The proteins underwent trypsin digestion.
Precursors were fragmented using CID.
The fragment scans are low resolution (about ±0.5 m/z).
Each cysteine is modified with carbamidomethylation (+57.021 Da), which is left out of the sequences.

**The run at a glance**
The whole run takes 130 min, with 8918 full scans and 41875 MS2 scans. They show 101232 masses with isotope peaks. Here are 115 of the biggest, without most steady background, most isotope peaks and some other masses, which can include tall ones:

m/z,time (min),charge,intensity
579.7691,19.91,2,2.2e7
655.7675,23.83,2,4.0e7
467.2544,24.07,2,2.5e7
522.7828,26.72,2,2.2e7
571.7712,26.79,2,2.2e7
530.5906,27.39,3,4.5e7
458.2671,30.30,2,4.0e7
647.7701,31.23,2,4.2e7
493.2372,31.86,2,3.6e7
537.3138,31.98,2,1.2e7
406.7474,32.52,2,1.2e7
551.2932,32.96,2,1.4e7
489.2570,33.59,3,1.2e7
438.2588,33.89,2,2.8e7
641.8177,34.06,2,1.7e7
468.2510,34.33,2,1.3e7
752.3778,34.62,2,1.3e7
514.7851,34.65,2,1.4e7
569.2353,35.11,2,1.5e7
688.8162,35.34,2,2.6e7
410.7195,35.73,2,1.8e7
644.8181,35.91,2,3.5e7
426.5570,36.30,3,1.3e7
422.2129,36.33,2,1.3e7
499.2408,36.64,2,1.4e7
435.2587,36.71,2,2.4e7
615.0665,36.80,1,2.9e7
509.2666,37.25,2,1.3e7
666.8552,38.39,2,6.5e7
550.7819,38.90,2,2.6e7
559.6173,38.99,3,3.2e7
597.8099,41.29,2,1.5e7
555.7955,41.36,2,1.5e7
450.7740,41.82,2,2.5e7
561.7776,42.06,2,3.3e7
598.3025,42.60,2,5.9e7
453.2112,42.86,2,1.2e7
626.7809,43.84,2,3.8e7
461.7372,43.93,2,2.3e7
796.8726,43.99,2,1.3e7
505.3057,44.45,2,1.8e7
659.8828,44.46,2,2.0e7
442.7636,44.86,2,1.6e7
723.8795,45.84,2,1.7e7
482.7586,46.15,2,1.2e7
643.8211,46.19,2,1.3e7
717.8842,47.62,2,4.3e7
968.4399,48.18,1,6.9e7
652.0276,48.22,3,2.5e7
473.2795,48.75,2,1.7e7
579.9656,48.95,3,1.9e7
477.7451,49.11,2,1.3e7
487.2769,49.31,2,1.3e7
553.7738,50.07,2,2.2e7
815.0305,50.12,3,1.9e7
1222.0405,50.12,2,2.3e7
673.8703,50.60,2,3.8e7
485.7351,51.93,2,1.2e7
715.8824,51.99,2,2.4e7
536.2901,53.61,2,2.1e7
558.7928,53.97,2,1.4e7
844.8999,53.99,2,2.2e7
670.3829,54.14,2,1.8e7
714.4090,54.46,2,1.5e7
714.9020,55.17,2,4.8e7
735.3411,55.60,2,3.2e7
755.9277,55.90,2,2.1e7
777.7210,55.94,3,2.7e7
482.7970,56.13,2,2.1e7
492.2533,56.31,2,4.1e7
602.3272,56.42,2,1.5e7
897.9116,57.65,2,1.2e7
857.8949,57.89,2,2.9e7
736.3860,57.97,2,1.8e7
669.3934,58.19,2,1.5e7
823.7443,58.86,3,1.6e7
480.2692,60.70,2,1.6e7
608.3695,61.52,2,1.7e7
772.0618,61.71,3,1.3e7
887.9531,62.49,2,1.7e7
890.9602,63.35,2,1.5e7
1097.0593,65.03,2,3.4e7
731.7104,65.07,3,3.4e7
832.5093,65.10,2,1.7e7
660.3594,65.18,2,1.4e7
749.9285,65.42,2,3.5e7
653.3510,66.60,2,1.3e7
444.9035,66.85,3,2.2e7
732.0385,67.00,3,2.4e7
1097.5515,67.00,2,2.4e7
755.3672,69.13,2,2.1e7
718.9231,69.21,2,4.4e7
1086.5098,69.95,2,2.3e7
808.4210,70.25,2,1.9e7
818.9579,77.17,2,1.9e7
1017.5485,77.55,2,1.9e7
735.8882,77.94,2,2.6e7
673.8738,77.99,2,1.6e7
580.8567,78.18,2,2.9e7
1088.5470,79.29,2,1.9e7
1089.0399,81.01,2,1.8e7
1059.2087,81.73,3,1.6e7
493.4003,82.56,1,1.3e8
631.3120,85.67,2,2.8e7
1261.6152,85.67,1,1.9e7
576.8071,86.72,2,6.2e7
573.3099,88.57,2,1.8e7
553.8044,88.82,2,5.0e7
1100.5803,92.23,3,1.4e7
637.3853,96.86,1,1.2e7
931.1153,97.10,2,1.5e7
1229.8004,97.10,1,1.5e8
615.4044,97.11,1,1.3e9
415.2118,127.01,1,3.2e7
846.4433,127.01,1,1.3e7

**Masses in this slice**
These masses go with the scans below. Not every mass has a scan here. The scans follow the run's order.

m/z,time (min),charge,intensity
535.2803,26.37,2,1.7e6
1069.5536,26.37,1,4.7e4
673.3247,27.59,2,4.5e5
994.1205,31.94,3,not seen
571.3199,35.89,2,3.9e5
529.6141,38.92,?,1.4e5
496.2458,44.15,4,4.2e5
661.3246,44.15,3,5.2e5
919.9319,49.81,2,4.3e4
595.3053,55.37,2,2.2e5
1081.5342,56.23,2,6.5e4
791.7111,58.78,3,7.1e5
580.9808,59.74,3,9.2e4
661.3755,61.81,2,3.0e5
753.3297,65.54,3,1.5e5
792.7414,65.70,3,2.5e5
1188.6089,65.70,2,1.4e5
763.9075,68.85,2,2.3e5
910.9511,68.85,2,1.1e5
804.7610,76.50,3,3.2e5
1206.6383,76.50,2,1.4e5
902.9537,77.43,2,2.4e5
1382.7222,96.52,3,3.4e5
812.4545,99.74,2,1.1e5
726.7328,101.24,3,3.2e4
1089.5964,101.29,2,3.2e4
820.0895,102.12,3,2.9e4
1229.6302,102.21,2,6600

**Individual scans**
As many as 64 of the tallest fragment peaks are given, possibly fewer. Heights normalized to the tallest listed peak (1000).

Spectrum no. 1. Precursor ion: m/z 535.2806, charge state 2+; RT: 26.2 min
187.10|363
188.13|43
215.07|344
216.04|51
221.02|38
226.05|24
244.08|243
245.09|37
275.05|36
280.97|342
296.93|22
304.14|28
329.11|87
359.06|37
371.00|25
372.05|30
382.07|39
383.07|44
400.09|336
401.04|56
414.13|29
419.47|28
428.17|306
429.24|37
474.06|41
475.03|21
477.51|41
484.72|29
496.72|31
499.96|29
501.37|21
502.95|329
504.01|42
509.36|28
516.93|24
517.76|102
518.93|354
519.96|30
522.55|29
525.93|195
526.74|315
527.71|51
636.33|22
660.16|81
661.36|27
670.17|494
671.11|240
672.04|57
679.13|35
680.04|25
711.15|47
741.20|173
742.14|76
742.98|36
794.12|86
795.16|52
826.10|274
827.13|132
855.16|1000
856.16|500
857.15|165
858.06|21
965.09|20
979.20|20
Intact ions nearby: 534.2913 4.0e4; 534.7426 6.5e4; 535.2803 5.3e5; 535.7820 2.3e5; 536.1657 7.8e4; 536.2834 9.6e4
Ion assignments:
| m/z | ion |
|---|---|
| 244.08 | y2 +PK |
| 359.06 | y3 +D |
| 474.06 | y4 +D |
| 670.17 | y6 +PV |
| 741.20 | y7 +A |
| 855.16 | y8 +N |
| 428.17 | y8++ |
| 215.07 | b2 +TL |
| 329.11 | b3 +N |
| 400.09 | b4 +A |
| 711.15 | b7 +PVD |
| 826.10 | b8 +D |
| 226.05 | y2-H2O |
| 382.07 | b4-H2O |
| 383.07 | b4-NH3 |
| 187.10 | a2 |
| 372.05 | a4 |
| 525.93 | prec-H2O++ |
| 401.04 | b4 isotope |
| 671.11 | y6 isotope |
| 742.14 | y7 isotope |
| 827.13 | b8 isotope |
| 856.16 | y8 isotope |
ID: TLNAPVDDPK
Probability: 99%
Could also be: none close

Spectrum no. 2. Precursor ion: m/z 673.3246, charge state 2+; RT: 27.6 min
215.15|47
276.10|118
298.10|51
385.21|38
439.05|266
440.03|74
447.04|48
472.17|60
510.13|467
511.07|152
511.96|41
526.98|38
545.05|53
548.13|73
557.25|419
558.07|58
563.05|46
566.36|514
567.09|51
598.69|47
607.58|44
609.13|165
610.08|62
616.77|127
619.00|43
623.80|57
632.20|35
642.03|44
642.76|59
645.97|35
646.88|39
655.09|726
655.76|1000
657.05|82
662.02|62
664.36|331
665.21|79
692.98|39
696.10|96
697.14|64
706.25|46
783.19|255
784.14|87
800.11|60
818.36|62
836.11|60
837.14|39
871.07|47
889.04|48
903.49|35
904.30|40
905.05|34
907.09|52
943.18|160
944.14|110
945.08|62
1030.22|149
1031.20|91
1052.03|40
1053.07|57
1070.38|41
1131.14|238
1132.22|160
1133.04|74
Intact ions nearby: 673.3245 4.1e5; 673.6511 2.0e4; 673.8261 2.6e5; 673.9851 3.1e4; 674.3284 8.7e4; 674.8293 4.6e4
Ion assignments:
| m/z | ion |
|---|---|
| 276.10 | y2 +TR |
| 439.05 | y3 +Y |
| 510.13 | y4 +A |
| 609.13 | y5 +V |
| 696.10 | y6 +S |
| 783.19 | y7 +S |
| 943.18 | y8 +C |
| 472.17 | y8++ |
| 1030.22 | y9 +S |
| 1131.14 | y10 +T |
| 566.36 | y10++ |
| 616.77 | y11++ +T |
| 563.05 | b5 |
| 836.11 | b8 +SSV |
| 907.09 | b9 +A |
| 1070.38 | b10 +Y |
| 557.25 | y10-H2O++ |
| 298.10 | b3-H2O |
| 545.05 | b5-H2O |
| 632.20 | b6-H2O |
| 664.36 | prec-H2O++ |
| 440.03 | y3 isotope |
| 511.07 | y4 isotope |
| 610.08 | y5 isotope |
| 784.14 | y7 isotope |
| 837.14 | b8 isotope |
| 944.14 | y8 isotope |
| 1031.20 | y9 isotope |
| 1132.22 | y10 isotope |
ID: ITTSCSSVAYTR
Probability: 99%
Could also be: none close

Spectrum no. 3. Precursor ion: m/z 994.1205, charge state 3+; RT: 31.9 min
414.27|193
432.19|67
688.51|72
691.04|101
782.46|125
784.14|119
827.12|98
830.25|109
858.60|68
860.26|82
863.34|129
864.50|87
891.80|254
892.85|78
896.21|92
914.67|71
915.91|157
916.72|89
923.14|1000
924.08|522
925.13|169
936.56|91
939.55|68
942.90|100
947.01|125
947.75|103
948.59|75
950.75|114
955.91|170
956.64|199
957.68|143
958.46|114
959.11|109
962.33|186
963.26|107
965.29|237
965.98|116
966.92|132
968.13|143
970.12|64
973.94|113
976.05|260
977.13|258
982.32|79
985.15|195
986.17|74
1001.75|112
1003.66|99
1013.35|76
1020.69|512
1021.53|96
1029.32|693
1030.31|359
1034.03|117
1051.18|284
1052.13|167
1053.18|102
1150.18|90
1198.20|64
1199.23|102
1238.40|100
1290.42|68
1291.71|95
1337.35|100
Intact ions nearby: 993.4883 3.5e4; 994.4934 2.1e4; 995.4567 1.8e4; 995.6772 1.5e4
Ion assignments:
| m/z | ion |
|---|---|
| 923.14 | y9 |
| 784.14 | y15++ |
| 891.80 | y17++ +SE |
| 1290.42 | y24++ |
| 860.26 | b8 |
| 915.91 | b17++ |
| 1029.32 | b19++ +VQ |
| 432.19 | y4-H2O |
| 939.55 | y18-H2O++ |
| 956.64 | b18-H2O++ |
| 1020.69 | b19-H2O++ |
| 965.29 | y27+++ or b18++ |
| 924.08 | y9 isotope |
ID: SVDVSQEDKPISEQSNSVQPSSSDSSEK
Probability: 90%
Could also be: none close

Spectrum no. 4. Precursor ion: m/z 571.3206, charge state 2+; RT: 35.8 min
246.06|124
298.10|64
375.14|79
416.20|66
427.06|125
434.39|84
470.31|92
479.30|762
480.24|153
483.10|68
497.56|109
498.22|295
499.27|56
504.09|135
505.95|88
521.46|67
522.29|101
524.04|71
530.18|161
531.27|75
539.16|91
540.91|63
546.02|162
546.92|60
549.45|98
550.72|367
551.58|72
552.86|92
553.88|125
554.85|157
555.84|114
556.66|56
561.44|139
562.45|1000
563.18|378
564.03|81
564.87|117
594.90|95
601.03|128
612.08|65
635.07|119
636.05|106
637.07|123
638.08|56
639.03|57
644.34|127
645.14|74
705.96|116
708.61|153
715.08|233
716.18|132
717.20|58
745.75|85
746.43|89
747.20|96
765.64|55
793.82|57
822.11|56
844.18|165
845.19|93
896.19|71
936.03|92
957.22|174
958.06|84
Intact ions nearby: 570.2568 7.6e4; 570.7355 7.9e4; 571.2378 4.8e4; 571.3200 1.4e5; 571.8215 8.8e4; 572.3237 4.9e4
Ion assignments:
| m/z | ion |
|---|---|
| 246.06 | y2 +AR |
| 416.20 | y4 +GL |
| 530.18 | y5 +N |
| 601.03 | y6 +A |
| 715.08 | y7 +N |
| 844.18 | y8 +E |
| 957.22 | y9 +L |
| 479.30 | y9++ |
| 298.10 | b3 +AIL |
| 427.06 | b4 +E |
| 540.91 | b5 +N |
| 612.08 | b6 +A |
| 896.19 | b9 +NGL |
| 524.04 | b5-NH3 |
| 562.45 | prec-H2O++ |
| 563.18 | prec-NH3++ |
| 531.27 | y5 isotope |
| 716.18 | y7 isotope |
| 845.19 | y8 isotope |
| 958.06 | y9 isotope |
ID: AILENANGLAR
Probability: 99%
Could also be: none close

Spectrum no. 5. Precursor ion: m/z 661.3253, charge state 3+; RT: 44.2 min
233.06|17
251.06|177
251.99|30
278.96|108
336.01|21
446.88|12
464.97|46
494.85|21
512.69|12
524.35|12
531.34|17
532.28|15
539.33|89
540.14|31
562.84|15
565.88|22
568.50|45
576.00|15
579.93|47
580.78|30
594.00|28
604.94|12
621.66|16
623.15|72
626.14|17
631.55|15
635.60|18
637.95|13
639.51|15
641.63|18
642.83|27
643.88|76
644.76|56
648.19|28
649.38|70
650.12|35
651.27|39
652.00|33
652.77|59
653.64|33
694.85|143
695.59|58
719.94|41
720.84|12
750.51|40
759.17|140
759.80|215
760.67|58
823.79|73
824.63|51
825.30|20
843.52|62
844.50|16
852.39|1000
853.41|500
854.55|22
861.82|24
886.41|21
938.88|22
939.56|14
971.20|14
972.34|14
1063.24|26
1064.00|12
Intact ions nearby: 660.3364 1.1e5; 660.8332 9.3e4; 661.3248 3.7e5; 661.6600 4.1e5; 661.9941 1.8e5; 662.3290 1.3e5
Ion assignments:
| m/z | ion |
|---|---|
| 494.85 | y8++ |
| 579.93 | y10++ +GL |
| 694.85 | y12++ +TE |
| 759.80 | y13++ +E |
| 823.79 | y14++ +E |
| 852.39 | y15++ +G |
| 278.96 | b2 +DY |
| 336.01 | b3 +G |
| 464.97 | b4 +E |
| 594.00 | b5 +E |
| 861.82 | b15++ |
| 251.06 | a2 |
ID: DYGEETEGLHVVQQHIK
Probability: 99%
Could also be: none close

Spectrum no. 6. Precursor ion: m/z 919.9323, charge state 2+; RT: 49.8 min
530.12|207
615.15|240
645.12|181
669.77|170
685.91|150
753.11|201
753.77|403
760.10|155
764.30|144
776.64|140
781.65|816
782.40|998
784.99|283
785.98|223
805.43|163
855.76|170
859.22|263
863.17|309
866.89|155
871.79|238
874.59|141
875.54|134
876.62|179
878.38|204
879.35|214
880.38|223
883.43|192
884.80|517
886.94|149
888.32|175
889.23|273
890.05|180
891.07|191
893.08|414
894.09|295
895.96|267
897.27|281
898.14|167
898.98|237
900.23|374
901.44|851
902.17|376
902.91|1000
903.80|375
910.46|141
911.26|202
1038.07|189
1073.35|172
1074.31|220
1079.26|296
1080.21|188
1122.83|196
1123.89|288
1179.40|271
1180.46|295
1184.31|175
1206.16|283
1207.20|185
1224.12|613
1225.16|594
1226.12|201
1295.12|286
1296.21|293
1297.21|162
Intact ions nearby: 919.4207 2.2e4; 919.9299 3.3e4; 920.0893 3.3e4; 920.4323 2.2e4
Ion assignments:
| m/z | ion |
|---|---|
| 530.12 | y4 |
| 645.12 | y5 +D |
| 760.10 | y6 +D |
| 1038.07 | y8 +DY |
| 1224.12 | y10 +GE |
| 1295.12 | y11 +A |
| 753.11 | y13++ +PI |
| 781.65 | y14++ +G |
| 863.17 | y15++ +Y |
| 615.15 | b6 |
| 1079.26 | b10 |
| 1206.16 | y10-H2O |
| 1080.21 | b10 isotope |
| 1207.20 | y10-H2O isotope |
| 1225.16 | y10 isotope |
| 1296.21 | y11 isotope |
ID: IYGPIAGEDYDDNQLR
Probability: 99%
Could also be: none close

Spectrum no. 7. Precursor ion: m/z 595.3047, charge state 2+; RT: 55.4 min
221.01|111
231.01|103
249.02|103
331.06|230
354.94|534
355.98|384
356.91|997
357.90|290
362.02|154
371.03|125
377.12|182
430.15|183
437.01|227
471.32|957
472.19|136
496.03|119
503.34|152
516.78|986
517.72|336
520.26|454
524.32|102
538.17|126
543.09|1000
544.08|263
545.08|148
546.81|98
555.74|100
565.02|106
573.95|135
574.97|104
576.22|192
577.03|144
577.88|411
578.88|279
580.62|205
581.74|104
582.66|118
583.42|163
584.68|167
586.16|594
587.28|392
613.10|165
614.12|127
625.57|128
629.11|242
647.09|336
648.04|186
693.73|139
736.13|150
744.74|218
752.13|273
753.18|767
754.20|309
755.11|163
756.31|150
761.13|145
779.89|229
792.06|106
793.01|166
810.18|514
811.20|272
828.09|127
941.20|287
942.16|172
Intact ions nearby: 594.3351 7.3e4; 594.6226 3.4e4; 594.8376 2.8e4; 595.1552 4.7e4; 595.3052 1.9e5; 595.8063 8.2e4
Ion assignments:
| m/z | ion |
|---|---|
| 331.06 | y3 +VGR |
| 543.09 | y5 +PD |
| 753.18 | y7 +PI |
| 377.12 | y7++ |
| 810.18 | y8 +G |
| 941.20 | y9 +M |
| 471.32 | y9++ |
| 249.02 | b2 +FT |
| 437.01 | b4 +MG |
| 647.09 | b6 +PI |
| 362.02 | b3-H2O |
| 629.11 | b6-H2O |
| 221.01 | a2 |
| 586.16 | prec-H2O++ |
| 544.08 | y5 isotope |
| 648.04 | b6 isotope |
| 754.20 | y7 isotope |
| 811.20 | y8 isotope |
| 942.16 | y9 isotope |
ID: FTMGPIPDVGR
Probability: 98%
Could also be: none close

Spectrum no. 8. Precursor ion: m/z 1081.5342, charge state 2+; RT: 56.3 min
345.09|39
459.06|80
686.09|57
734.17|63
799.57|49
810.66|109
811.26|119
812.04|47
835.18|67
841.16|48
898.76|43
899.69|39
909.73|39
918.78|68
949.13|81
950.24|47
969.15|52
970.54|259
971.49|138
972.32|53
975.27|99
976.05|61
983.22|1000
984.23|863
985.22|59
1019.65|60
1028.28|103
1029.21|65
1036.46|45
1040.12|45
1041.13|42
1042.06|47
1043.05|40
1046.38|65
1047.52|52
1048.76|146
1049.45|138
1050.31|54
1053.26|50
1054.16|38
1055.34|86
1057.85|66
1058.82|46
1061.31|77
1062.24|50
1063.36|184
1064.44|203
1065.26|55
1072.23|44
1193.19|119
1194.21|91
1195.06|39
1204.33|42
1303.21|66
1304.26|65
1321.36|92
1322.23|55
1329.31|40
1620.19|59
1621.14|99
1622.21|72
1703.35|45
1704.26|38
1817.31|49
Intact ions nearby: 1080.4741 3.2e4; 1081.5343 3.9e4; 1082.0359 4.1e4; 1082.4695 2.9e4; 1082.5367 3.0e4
Ion assignments:
| m/z | ion |
|---|---|
| 345.09 | y3 +PTK |
| 459.06 | y4 +N |
| 734.17 | y6 +FQ |
| 835.18 | y7 +T |
| 949.13 | y8 +N |
| 1193.19 | y10 +DE |
| 1321.36 | y11 +Q |
| 918.78 | y16++ |
| 975.27 | y17++ +L |
| 841.16 | b8 |
| 1061.31 | y9-NH3 |
| 950.24 | y8 isotope |
| 1062.24 | y9-NH3 isotope |
| 1194.21 | y10 isotope |
| 1322.23 | y11 isotope |
ID: IVLTADDLQDENTFQNPTK
Probability: 90%
Could also be: none close

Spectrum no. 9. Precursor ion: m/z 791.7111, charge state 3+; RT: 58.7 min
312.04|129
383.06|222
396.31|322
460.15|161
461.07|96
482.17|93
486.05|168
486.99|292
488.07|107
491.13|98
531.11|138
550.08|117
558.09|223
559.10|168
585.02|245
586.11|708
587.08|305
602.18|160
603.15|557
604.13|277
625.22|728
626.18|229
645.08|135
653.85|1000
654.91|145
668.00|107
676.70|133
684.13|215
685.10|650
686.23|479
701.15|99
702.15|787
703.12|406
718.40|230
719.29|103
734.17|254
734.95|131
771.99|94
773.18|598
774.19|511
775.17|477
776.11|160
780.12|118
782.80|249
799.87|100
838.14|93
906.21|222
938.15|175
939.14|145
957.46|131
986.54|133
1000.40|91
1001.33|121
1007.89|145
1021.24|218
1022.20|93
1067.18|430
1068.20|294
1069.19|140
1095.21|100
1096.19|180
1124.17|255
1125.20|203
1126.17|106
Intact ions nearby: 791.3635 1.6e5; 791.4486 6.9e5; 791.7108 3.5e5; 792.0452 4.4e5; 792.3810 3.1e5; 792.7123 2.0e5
Ion assignments:
| m/z | ion |
|---|---|
| 460.15 | y4 |
| 531.11 | y5 +A |
| 396.31 | y7++ +PY |
| 906.21 | y8 +D |
| 1021.24 | y9 +D |
| 625.22 | y11++ +PM |
| 653.85 | y12++ +G |
| 718.40 | y13++ +E |
| 799.87 | y14++ +Y |
| 938.15 | b7 |
| 1067.18 | b8 +E |
| 1124.17 | b9 +G |
| 676.70 | b11++ +PM |
| 734.17 | b12++ +D |
| 957.46 | b16++ |
| 1007.89 | b17++ +T |
| 1022.20 | y9 isotope |
| 1068.20 | b8 isotope |
| 1125.20 | b9 isotope |
ID: YRVENLYEGPMDDPYATAIR
Probability: 99%
Could also be: none close

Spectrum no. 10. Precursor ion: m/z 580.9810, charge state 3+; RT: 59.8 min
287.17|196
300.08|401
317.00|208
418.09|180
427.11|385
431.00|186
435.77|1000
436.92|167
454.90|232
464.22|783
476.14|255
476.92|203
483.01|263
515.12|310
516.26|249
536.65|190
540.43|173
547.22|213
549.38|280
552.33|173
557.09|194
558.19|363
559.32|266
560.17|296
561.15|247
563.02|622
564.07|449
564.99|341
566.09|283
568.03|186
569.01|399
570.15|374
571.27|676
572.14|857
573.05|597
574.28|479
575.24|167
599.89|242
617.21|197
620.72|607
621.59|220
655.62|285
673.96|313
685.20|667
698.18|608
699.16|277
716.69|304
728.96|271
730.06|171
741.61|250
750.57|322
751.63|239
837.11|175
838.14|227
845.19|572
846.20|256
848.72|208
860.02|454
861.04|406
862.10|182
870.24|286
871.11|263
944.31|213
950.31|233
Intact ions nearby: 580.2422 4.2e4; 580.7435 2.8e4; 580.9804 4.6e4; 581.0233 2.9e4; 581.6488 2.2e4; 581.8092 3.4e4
Ion assignments:
| m/z | ion |
|---|---|
| 476.14 | y4 |
| 287.17 | y5++ +P |
| 464.22 | y9++ |
| 515.12 | y10++ +T |
| 571.27 | y11++ +L |
| 620.72 | y12++ +V |
ID: EGGSAVVLTGPVTPPGFR
Probability: 90%
Could also be: none close

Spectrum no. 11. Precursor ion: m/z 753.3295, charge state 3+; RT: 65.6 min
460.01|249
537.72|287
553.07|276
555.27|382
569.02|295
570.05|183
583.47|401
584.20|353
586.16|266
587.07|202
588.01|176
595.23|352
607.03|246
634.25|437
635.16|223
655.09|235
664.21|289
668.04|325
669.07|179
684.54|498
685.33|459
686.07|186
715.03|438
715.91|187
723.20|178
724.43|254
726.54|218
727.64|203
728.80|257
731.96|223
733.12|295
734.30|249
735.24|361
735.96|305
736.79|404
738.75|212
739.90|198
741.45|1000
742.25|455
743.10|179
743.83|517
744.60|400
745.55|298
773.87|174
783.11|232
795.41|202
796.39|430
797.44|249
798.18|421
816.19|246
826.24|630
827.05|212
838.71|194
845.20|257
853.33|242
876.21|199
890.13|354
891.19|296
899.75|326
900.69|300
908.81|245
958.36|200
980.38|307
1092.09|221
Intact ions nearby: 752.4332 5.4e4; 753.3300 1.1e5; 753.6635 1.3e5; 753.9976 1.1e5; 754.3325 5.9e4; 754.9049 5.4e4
Ion assignments:
| m/z | ion |
|---|---|
| 553.07 | y4 |
| 555.27 | y9++ |
| 584.20 | y10++ +G |
| 634.25 | y11++ +T |
| 798.18 | y14++ +PET |
| 826.24 | y15++ +G |
| 899.75 | y16++ +F |
| 980.38 | y17++ +C |
| 460.01 | b3 +IWC |
| 664.21 | b5 +FG |
| 853.33 | b15++ |
ID: IWCFGPETTGPNM(+15.99)VVDMCK
Probability: 75%
Could also be: IWCFGPETTGPNMVVDM(+15.99)CK (confidence 25%)
The doubt is over which residue is modified.

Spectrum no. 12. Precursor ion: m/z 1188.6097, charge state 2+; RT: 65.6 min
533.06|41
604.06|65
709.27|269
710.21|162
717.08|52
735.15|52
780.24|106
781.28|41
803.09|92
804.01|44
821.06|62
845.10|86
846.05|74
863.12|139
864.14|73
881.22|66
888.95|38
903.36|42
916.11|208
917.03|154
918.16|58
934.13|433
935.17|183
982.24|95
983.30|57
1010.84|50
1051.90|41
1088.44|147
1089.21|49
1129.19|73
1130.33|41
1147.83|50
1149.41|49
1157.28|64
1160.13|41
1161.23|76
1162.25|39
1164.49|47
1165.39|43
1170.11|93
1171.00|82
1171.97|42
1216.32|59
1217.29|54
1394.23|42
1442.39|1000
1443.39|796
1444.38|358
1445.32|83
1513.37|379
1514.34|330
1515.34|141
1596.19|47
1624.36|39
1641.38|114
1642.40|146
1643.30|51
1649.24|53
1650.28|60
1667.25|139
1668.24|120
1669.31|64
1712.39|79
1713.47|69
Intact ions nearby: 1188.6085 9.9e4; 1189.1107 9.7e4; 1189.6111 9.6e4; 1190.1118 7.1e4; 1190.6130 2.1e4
Ion assignments:
| m/z | ion |
|---|---|
| 709.27 | y7 |
| 780.24 | y8 +A |
| 881.22 | y9 +T |
| 982.24 | y10 +T |
| 1216.32 | y12 +SF |
| 1442.39 | y14 +PE |
| 1513.37 | y15 +A |
| 1088.44 | y22++ |
| 735.15 | b8 |
| 863.12 | b9 +Q |
| 934.13 | b10 +A |
| 1160.13 | b12 +PE |
| 1394.23 | b14 +SF |
| 717.08 | b8-H2O |
| 845.10 | b9-H2O |
| 916.11 | b10-H2O |
| 710.21 | y7 isotope |
| 781.28 | y8 isotope |
| 864.14 | b9 isotope |
| 935.17 | b10 isotope |
| 983.30 | y10 isotope |
| 1217.29 | y12 isotope |
| 1443.39 | y14 isotope |
| 1514.34 | y15 isotope |
ID: ISGYGDAAQAPESFTTAPALAIPK
Probability: 90%
Could also be: none close

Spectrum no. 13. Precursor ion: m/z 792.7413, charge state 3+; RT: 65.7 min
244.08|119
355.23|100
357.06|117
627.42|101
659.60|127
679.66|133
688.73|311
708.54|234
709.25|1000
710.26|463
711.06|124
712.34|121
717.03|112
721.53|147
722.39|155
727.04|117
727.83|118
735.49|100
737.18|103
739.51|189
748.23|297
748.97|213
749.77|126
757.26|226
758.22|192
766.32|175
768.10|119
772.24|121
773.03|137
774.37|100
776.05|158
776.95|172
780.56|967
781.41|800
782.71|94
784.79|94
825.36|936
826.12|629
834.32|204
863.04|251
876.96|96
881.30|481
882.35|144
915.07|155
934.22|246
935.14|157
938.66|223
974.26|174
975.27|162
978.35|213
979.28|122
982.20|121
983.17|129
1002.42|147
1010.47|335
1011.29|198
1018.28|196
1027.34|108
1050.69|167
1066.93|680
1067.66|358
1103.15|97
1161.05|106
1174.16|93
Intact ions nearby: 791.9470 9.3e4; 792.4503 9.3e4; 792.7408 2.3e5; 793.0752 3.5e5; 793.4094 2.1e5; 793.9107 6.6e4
The same neutral mass as scan 12, at another charge and at about the same time. Recurring here: that scan's b9, b10, y7, y8 and y9.
Ion assignments:
| m/z | ion |
|---|---|
| 244.08 | y2 +PK |
| 357.06 | y3 +I |
| 709.25 | y7 |
| 355.23 | y7++ |
| 780.56 | y8 +A |
| 881.30 | y9 +T |
| 757.26 | y15++ |
| 978.35 | y20++ |
| 863.04 | b9 |
| 934.22 | b10 +A |
| 834.32 | b17++ |
| 1010.47 | b21++ |
| 1066.93 | b22++ +I |
| 688.73 | b14-H2O++ |
| 825.36 | b17-H2O++ |
| 748.23 | b15++ or y15-H2O++ |
| 710.26 | y7 isotope |
| 882.35 | y9 isotope |
| 935.14 | b10 isotope |
ID: ISGYGDAAQAPESFTTAPALAIPK
Probability: 90%
Could also be: none close

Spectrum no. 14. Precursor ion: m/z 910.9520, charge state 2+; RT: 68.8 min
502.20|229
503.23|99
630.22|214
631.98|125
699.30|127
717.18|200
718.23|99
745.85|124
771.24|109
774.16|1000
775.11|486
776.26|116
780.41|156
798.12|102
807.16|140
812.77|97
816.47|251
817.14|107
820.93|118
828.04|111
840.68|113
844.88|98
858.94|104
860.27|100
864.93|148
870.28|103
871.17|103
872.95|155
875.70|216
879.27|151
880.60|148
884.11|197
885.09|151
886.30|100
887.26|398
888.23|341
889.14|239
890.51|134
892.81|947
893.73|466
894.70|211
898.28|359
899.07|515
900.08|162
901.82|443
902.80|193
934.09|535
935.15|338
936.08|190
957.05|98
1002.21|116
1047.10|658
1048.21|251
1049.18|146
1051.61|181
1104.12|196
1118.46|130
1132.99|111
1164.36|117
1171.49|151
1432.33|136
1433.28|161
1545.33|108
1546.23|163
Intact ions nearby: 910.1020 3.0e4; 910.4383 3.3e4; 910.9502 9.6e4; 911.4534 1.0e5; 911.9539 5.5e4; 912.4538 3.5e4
Ion assignments:
| m/z | ion |
|---|---|
| 502.20 | y4 |
| 630.22 | y5 +Q |
| 717.18 | y6 +S |
| 774.16 | y7 +G |
| 887.26 | y8 +L |
| 1171.49 | y11 +GNL |
| 816.47 | y15++ |
| 820.93 | b7 |
| 934.09 | b8 +L |
| 1047.10 | b9 +L |
| 1104.12 | b10 +G |
| 1432.33 | b13 +SQL |
| 1545.33 | b14 +L |
| 870.28 | y8-NH3 |
| 631.98 | b5-H2O |
| 901.82 | prec-H2O++ |
| 503.23 | y4 isotope |
| 718.23 | y6 isotope |
| 775.11 | y7 isotope |
| 935.15 | b8 isotope |
| 1048.21 | b9 isotope |
ID: (+42.01)-M(+15.99)EETTGNLLGSQLLEK
Probability: 99%
Could also be: none close

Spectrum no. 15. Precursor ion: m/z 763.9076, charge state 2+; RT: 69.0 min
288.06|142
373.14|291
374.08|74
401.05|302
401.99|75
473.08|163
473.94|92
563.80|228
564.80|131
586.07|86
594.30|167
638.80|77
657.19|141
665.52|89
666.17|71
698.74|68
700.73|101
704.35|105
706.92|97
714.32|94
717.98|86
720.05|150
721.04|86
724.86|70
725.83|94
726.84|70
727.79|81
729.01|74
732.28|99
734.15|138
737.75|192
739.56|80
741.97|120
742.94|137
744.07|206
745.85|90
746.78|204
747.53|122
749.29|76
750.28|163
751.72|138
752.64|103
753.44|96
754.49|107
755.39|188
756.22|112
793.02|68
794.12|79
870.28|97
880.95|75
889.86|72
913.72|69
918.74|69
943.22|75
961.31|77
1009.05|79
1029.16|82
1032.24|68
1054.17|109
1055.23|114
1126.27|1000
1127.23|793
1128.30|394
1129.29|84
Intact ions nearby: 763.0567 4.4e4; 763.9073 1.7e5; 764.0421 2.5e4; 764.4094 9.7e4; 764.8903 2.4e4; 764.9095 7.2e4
Ion assignments:
| m/z | ion |
|---|---|
| 473.08 | y5 |
| 586.07 | y6 +I |
| 657.19 | y7 +A |
| 1126.27 | y11 |
| 563.80 | y11++ |
| 714.32 | y14++ +MGI |
| 288.06 | b3 +VMG |
| 401.05 | b4 +I |
| 870.28 | b8 |
| 373.14 | a4 |
| 401.99 | b4 isotope |
| 1127.23 | y11 isotope |
ID: VMGIPCLVAIGPDGK
Probability: 99%
Could also be: none close

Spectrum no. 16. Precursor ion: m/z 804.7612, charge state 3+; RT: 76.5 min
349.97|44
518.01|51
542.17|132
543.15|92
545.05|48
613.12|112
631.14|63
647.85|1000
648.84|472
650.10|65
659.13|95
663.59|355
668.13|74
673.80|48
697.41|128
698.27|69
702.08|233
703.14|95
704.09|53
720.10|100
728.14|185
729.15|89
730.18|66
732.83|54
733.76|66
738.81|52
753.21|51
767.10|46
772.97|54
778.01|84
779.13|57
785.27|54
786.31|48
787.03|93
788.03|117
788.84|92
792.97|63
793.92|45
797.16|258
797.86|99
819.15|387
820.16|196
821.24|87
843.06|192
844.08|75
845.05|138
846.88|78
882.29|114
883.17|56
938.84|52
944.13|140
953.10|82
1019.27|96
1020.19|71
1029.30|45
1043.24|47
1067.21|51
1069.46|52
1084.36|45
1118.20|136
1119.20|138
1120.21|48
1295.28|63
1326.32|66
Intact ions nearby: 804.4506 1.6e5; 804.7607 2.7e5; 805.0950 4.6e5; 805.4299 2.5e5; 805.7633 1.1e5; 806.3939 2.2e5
Ion assignments:
| m/z | ion |
|---|---|
| 613.12 | y6 |
| 728.14 | y7 +D |
| 1084.36 | y10 +DQI |
| 647.85 | y12++ +PI |
| 697.41 | y13++ +V |
| 732.83 | y14++ +A |
| 797.16 | y15++ +E |
| 846.88 | y16++ +V |
| 882.29 | y17++ +A |
| 938.84 | y18++ +I |
| 720.10 | b7 |
| 819.15 | b8 +V |
| 1019.27 | b10 +EA |
| 1118.20 | b11 +V |
| 843.06 | b16++ |
| 1069.46 | b21++ |
| 518.01 | b5-H2O |
| 631.14 | b6-H2O |
| 702.08 | b7-H2O |
| 703.14 | b7-H2O isotope |
| 729.15 | y7 isotope |
| 820.16 | b8 isotope |
| 1020.19 | b10 isotope |
ID: SYADVIAVEAVPIDQIDPAAVQK
Probability: 90%
Could also be: none close

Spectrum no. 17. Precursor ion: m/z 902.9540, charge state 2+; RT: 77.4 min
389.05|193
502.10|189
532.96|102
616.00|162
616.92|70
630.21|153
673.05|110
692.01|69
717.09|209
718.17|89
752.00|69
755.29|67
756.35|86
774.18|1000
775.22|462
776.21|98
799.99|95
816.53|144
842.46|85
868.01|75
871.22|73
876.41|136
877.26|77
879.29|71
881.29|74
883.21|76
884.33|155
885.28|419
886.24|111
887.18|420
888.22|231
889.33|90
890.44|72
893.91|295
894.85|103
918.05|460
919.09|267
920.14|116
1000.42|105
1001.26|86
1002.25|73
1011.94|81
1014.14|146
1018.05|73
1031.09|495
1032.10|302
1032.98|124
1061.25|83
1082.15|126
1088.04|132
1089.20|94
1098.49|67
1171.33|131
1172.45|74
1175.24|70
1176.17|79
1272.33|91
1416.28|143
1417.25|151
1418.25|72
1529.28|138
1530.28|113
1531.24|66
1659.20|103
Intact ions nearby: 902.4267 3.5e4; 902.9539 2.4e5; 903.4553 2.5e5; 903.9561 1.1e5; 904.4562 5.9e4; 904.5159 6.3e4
Against scan 14, the neutral mass is about 16.00 Da lighter. Recurring here: scan 14's y4, y5, y6, y7, y8 and y11. Shifted by that mass: scan 14's b8 to 918.05, b9 to 1031.09, b10 to 1088.04, b13 to 1416.28, b14 to 1529.28.
Ion assignments:
| m/z | ion |
|---|---|
| 389.05 | y3 +LEK |
| 502.10 | y4 +L |
| 630.21 | y5 +Q |
| 717.09 | y6 +S |
| 774.18 | y7 +G |
| 887.18 | y8 +L |
| 1000.42 | y9 +L |
| 1171.33 | y11 +GN |
| 1272.33 | y12 +T |
| 532.96 | b4 |
| 918.05 | b8 |
| 1031.09 | b9 +L |
| 1088.04 | b10 +G |
| 1175.24 | b11 +S |
| 1416.28 | b13 +QL |
| 1529.28 | b14 +L |
| 616.00 | b5-H2O |
| 673.05 | b6-H2O |
| 1014.14 | b9-NH3 |
| 893.91 | prec-H2O++ |
| 616.92 | b5-H2O isotope |
| 718.17 | y6 isotope |
| 775.22 | y7 isotope |
| 888.22 | y8 isotope |
| 919.09 | b8 isotope |
| 1032.10 | b9 isotope |
| 1089.20 | b10 isotope |
| 1172.45 | y11 isotope |
| 1417.25 | b13 isotope |
| 1530.28 | b14 isotope |
ID: (+42.01)-MEETTGNLLGSQLLEK
Probability: 99%
Could also be: none close

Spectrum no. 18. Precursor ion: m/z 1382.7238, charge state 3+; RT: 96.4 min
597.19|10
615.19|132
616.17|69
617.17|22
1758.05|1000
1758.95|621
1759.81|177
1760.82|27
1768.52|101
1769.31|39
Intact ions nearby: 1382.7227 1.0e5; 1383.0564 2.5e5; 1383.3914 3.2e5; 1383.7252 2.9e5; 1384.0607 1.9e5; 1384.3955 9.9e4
Ion assignments: none made
ID: no peptide assigned

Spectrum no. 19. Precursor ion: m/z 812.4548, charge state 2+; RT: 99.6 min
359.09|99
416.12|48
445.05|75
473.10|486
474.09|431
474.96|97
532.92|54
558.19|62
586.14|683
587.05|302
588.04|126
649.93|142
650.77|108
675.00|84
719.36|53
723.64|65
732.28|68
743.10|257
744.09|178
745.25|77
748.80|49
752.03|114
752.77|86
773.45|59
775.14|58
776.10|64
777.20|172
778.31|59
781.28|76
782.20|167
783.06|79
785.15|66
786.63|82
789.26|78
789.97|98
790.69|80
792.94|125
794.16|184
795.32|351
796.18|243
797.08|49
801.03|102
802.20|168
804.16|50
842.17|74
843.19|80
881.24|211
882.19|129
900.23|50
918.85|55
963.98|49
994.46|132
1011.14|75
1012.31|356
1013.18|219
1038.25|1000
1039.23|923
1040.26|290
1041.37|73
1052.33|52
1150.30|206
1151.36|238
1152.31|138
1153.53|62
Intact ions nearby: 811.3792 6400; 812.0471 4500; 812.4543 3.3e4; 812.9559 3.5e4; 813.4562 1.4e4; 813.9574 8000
Ion assignments:
| m/z | ion |
|---|---|
| 359.09 | y3 +PDK |
| 743.10 | y7 |
| 842.17 | y8 +V |
| 1038.25 | y10 +PV |
| 1151.36 | y11 +L |
| 649.93 | y12++ +F |
| 473.10 | b4 |
| 586.14 | b5 +L |
| 782.20 | b7 +PV |
| 881.24 | b8 +V |
| 1150.30 | b11 +GLV |
| 445.05 | a4 |
| 558.19 | a5 |
| 587.05 | b5 isotope |
| 783.06 | b7 isotope |
| 882.19 | b8 isotope |
| 1152.31 | y11 isotope |
ID: (-17.03)-QTIFLPVVGLVDPDK
Probability: 98%
Could also be: none close

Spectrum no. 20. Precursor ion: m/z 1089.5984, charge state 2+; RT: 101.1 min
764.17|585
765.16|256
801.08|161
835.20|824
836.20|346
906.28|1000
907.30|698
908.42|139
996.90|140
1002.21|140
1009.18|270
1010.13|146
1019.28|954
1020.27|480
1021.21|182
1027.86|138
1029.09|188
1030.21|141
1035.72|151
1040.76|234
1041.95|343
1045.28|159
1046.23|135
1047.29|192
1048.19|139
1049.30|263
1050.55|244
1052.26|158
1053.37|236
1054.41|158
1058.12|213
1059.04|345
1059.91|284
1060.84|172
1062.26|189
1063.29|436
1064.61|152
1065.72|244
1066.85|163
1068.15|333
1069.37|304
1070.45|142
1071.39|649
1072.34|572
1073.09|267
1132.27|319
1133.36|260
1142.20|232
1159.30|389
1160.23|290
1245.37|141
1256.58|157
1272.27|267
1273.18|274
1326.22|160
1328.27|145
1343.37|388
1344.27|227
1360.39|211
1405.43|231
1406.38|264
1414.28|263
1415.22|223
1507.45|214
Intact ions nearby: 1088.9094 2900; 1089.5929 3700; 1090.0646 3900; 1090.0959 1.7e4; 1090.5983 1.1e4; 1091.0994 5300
Ion assignments:
| m/z | ion |
|---|---|
| 764.17 | y6 |
| 835.20 | y7 +A |
| 906.28 | y8 +A |
| 1019.28 | y9 +L |
| 1132.27 | y10 +I |
| 1245.37 | y11 +L |
| 1360.39 | y12 +D |
| 1507.45 | y13 +F |
| 1159.30 | b10 |
| 1343.37 | b12 +LA |
| 801.08 | b7-NH3 |
| 765.16 | y6 isotope |
| 836.20 | y7 isotope |
| 907.30 | y8 isotope |
| 1020.27 | y9 isotope |
| 1133.36 | y10 isotope |
| 1160.23 | b10 isotope |
| 1344.27 | b12 isotope |
ID: VDQNTLFDLILAANYLNIK
Probability: 90%
Could also be: none close

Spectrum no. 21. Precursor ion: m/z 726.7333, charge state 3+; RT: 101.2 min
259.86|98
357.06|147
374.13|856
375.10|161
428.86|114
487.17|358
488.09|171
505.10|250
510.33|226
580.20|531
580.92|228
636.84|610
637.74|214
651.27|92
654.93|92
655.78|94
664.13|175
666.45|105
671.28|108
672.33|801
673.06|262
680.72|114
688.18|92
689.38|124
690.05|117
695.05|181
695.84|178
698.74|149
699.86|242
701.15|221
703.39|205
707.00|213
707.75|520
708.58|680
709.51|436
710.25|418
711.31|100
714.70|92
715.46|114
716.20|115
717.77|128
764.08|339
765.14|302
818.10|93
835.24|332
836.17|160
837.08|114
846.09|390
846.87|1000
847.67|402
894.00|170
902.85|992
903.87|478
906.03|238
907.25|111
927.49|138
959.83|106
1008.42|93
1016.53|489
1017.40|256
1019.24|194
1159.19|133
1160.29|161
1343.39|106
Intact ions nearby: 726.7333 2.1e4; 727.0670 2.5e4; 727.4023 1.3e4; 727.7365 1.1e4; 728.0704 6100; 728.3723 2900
Same neutral mass as scan 20, in a different charge state and at about the same time. Recurring here: that scan's b12, y6, y7 and y9.
Ion assignments:
| m/z | ion |
|---|---|
| 259.86 | y2 +IK |
| 374.13 | y3 +N |
| 487.17 | y4 +L |
| 764.08 | y6 +NY |
| 835.24 | y7 +A |
| 1019.24 | y9 +LA |
| 510.33 | y9++ |
| 680.72 | y12++ +DLI |
| 671.28 | b6 |
| 580.20 | b10++ |
| 636.84 | b11++ +L |
| 1343.39 | b12 +A |
| 672.33 | b12++ |
| 707.75 | b13++ +A |
| 846.87 | b15++ +NY |
| 902.85 | b16++ +L |
| 959.83 | b17++ +N |
| 1016.53 | b18++ +I |
| 357.06 | y3-NH3 |
| 698.74 | b13-H2O++ |
| 894.00 | b16-H2O++ |
| 375.10 | y3 isotope |
| 836.17 | y7 isotope |
ID: VDQNTLFDLILAANYLNIK
Probability: 99%
Could also be: none close

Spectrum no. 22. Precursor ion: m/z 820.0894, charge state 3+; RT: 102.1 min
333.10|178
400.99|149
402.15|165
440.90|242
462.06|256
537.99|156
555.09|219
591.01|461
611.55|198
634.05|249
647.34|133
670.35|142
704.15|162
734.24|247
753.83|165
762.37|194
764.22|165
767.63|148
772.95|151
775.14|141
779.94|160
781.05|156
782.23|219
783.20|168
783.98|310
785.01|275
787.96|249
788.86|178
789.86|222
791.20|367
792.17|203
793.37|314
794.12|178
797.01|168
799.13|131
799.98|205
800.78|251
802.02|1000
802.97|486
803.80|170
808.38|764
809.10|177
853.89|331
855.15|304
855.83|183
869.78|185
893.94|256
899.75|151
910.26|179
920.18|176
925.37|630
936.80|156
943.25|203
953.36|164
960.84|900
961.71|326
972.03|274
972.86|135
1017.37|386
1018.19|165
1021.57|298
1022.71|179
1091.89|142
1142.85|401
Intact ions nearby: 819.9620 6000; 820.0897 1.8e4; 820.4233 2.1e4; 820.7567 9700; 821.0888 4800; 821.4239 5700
Ion assignments:
| m/z | ion |
|---|---|
| 333.10 | y3 +GTR |
| 462.06 | y4 +E |
| 591.01 | y5 +E |
| 704.15 | y6 +L |
| 791.20 | y7 +S |
| 920.18 | y8 +E |
| 555.09 | b5 |
| 782.23 | b8 +VGA |
| 734.24 | b14++ |
| 1091.89 | b21++ |
| 1142.85 | b22++ +T |
| 925.37 | b18-H2O++ |
| 764.22 | b8-H2O or y14-H2O++ |
| 792.17 | y7 isotope |
ID: QLVDVVGAMLQIAEAESLEEGTR
Probability: 55%
Could also be: QLIDVVGAMLQVAEAESLEEGTR (confidence 30%)
Another sequence also explains some of the peaks.

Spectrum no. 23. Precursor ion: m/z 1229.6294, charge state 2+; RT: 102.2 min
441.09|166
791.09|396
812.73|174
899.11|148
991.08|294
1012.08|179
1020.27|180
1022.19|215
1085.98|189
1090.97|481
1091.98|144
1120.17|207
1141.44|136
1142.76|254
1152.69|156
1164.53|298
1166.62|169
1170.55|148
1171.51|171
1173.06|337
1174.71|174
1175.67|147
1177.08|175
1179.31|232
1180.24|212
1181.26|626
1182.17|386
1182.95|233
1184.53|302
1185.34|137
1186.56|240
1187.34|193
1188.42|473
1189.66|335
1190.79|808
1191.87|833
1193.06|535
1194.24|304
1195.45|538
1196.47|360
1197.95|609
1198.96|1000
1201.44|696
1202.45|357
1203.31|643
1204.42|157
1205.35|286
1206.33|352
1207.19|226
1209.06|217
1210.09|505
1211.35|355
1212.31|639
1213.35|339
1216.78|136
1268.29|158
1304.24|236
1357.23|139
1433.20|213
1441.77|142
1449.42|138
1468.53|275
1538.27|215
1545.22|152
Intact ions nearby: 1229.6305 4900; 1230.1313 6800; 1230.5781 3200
Ion assignments: none made
ID: QLVDVVGAMLQIAEAESLEEGTR
Probability: 60%
Could also be: none close

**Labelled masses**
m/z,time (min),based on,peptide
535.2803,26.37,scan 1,TLNAPVDDPK
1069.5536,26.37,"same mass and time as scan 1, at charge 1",TLNAPVDDPK
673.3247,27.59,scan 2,ITTSCSSVAYTR
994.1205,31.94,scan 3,SVDVSQEDKPISEQSNSVQPSSSDSSEK
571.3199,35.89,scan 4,AILENANGLAR
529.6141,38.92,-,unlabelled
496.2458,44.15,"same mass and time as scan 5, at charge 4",DYGEETEGLHVVQQHIK
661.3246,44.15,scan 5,DYGEETEGLHVVQQHIK
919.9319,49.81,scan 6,IYGPIAGEDYDDNQLR
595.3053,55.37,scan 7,FTMGPIPDVGR
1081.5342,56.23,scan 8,IVLTADDLQDENTFQNPTK
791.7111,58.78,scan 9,YRVENLYEGPMDDPYATAIR
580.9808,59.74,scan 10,EGGSAVVLTGPVTPPGFR
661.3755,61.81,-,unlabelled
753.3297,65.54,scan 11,IWCFGPETTGPNM(+15.99)VVDMCK (site uncertain)
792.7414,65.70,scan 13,ISGYGDAAQAPESFTTAPALAIPK
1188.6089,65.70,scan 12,ISGYGDAAQAPESFTTAPALAIPK
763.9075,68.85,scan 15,VMGIPCLVAIGPDGK
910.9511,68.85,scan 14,(+42.01)-M(+15.99)EETTGNLLGSQLLEK
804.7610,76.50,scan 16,SYADVIAVEAVPIDQIDPAAVQK
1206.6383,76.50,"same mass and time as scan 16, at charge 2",SYADVIAVEAVPIDQIDPAAVQK
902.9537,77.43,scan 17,(+42.01)-MEETTGNLLGSQLLEK
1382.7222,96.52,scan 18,unlabelled
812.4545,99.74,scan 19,(-17.03)-QTIFLPVVGLVDPDK
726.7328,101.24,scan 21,VDQNTLFDLILAANYLNIK
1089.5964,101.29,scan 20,VDQNTLFDLILAANYLNIK
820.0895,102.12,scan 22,QLVDVVGAMLQIAEAESLEEGTR (uncertain)
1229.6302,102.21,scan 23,QLVDVVGAMLQIAEAESLEEGTR (uncertain)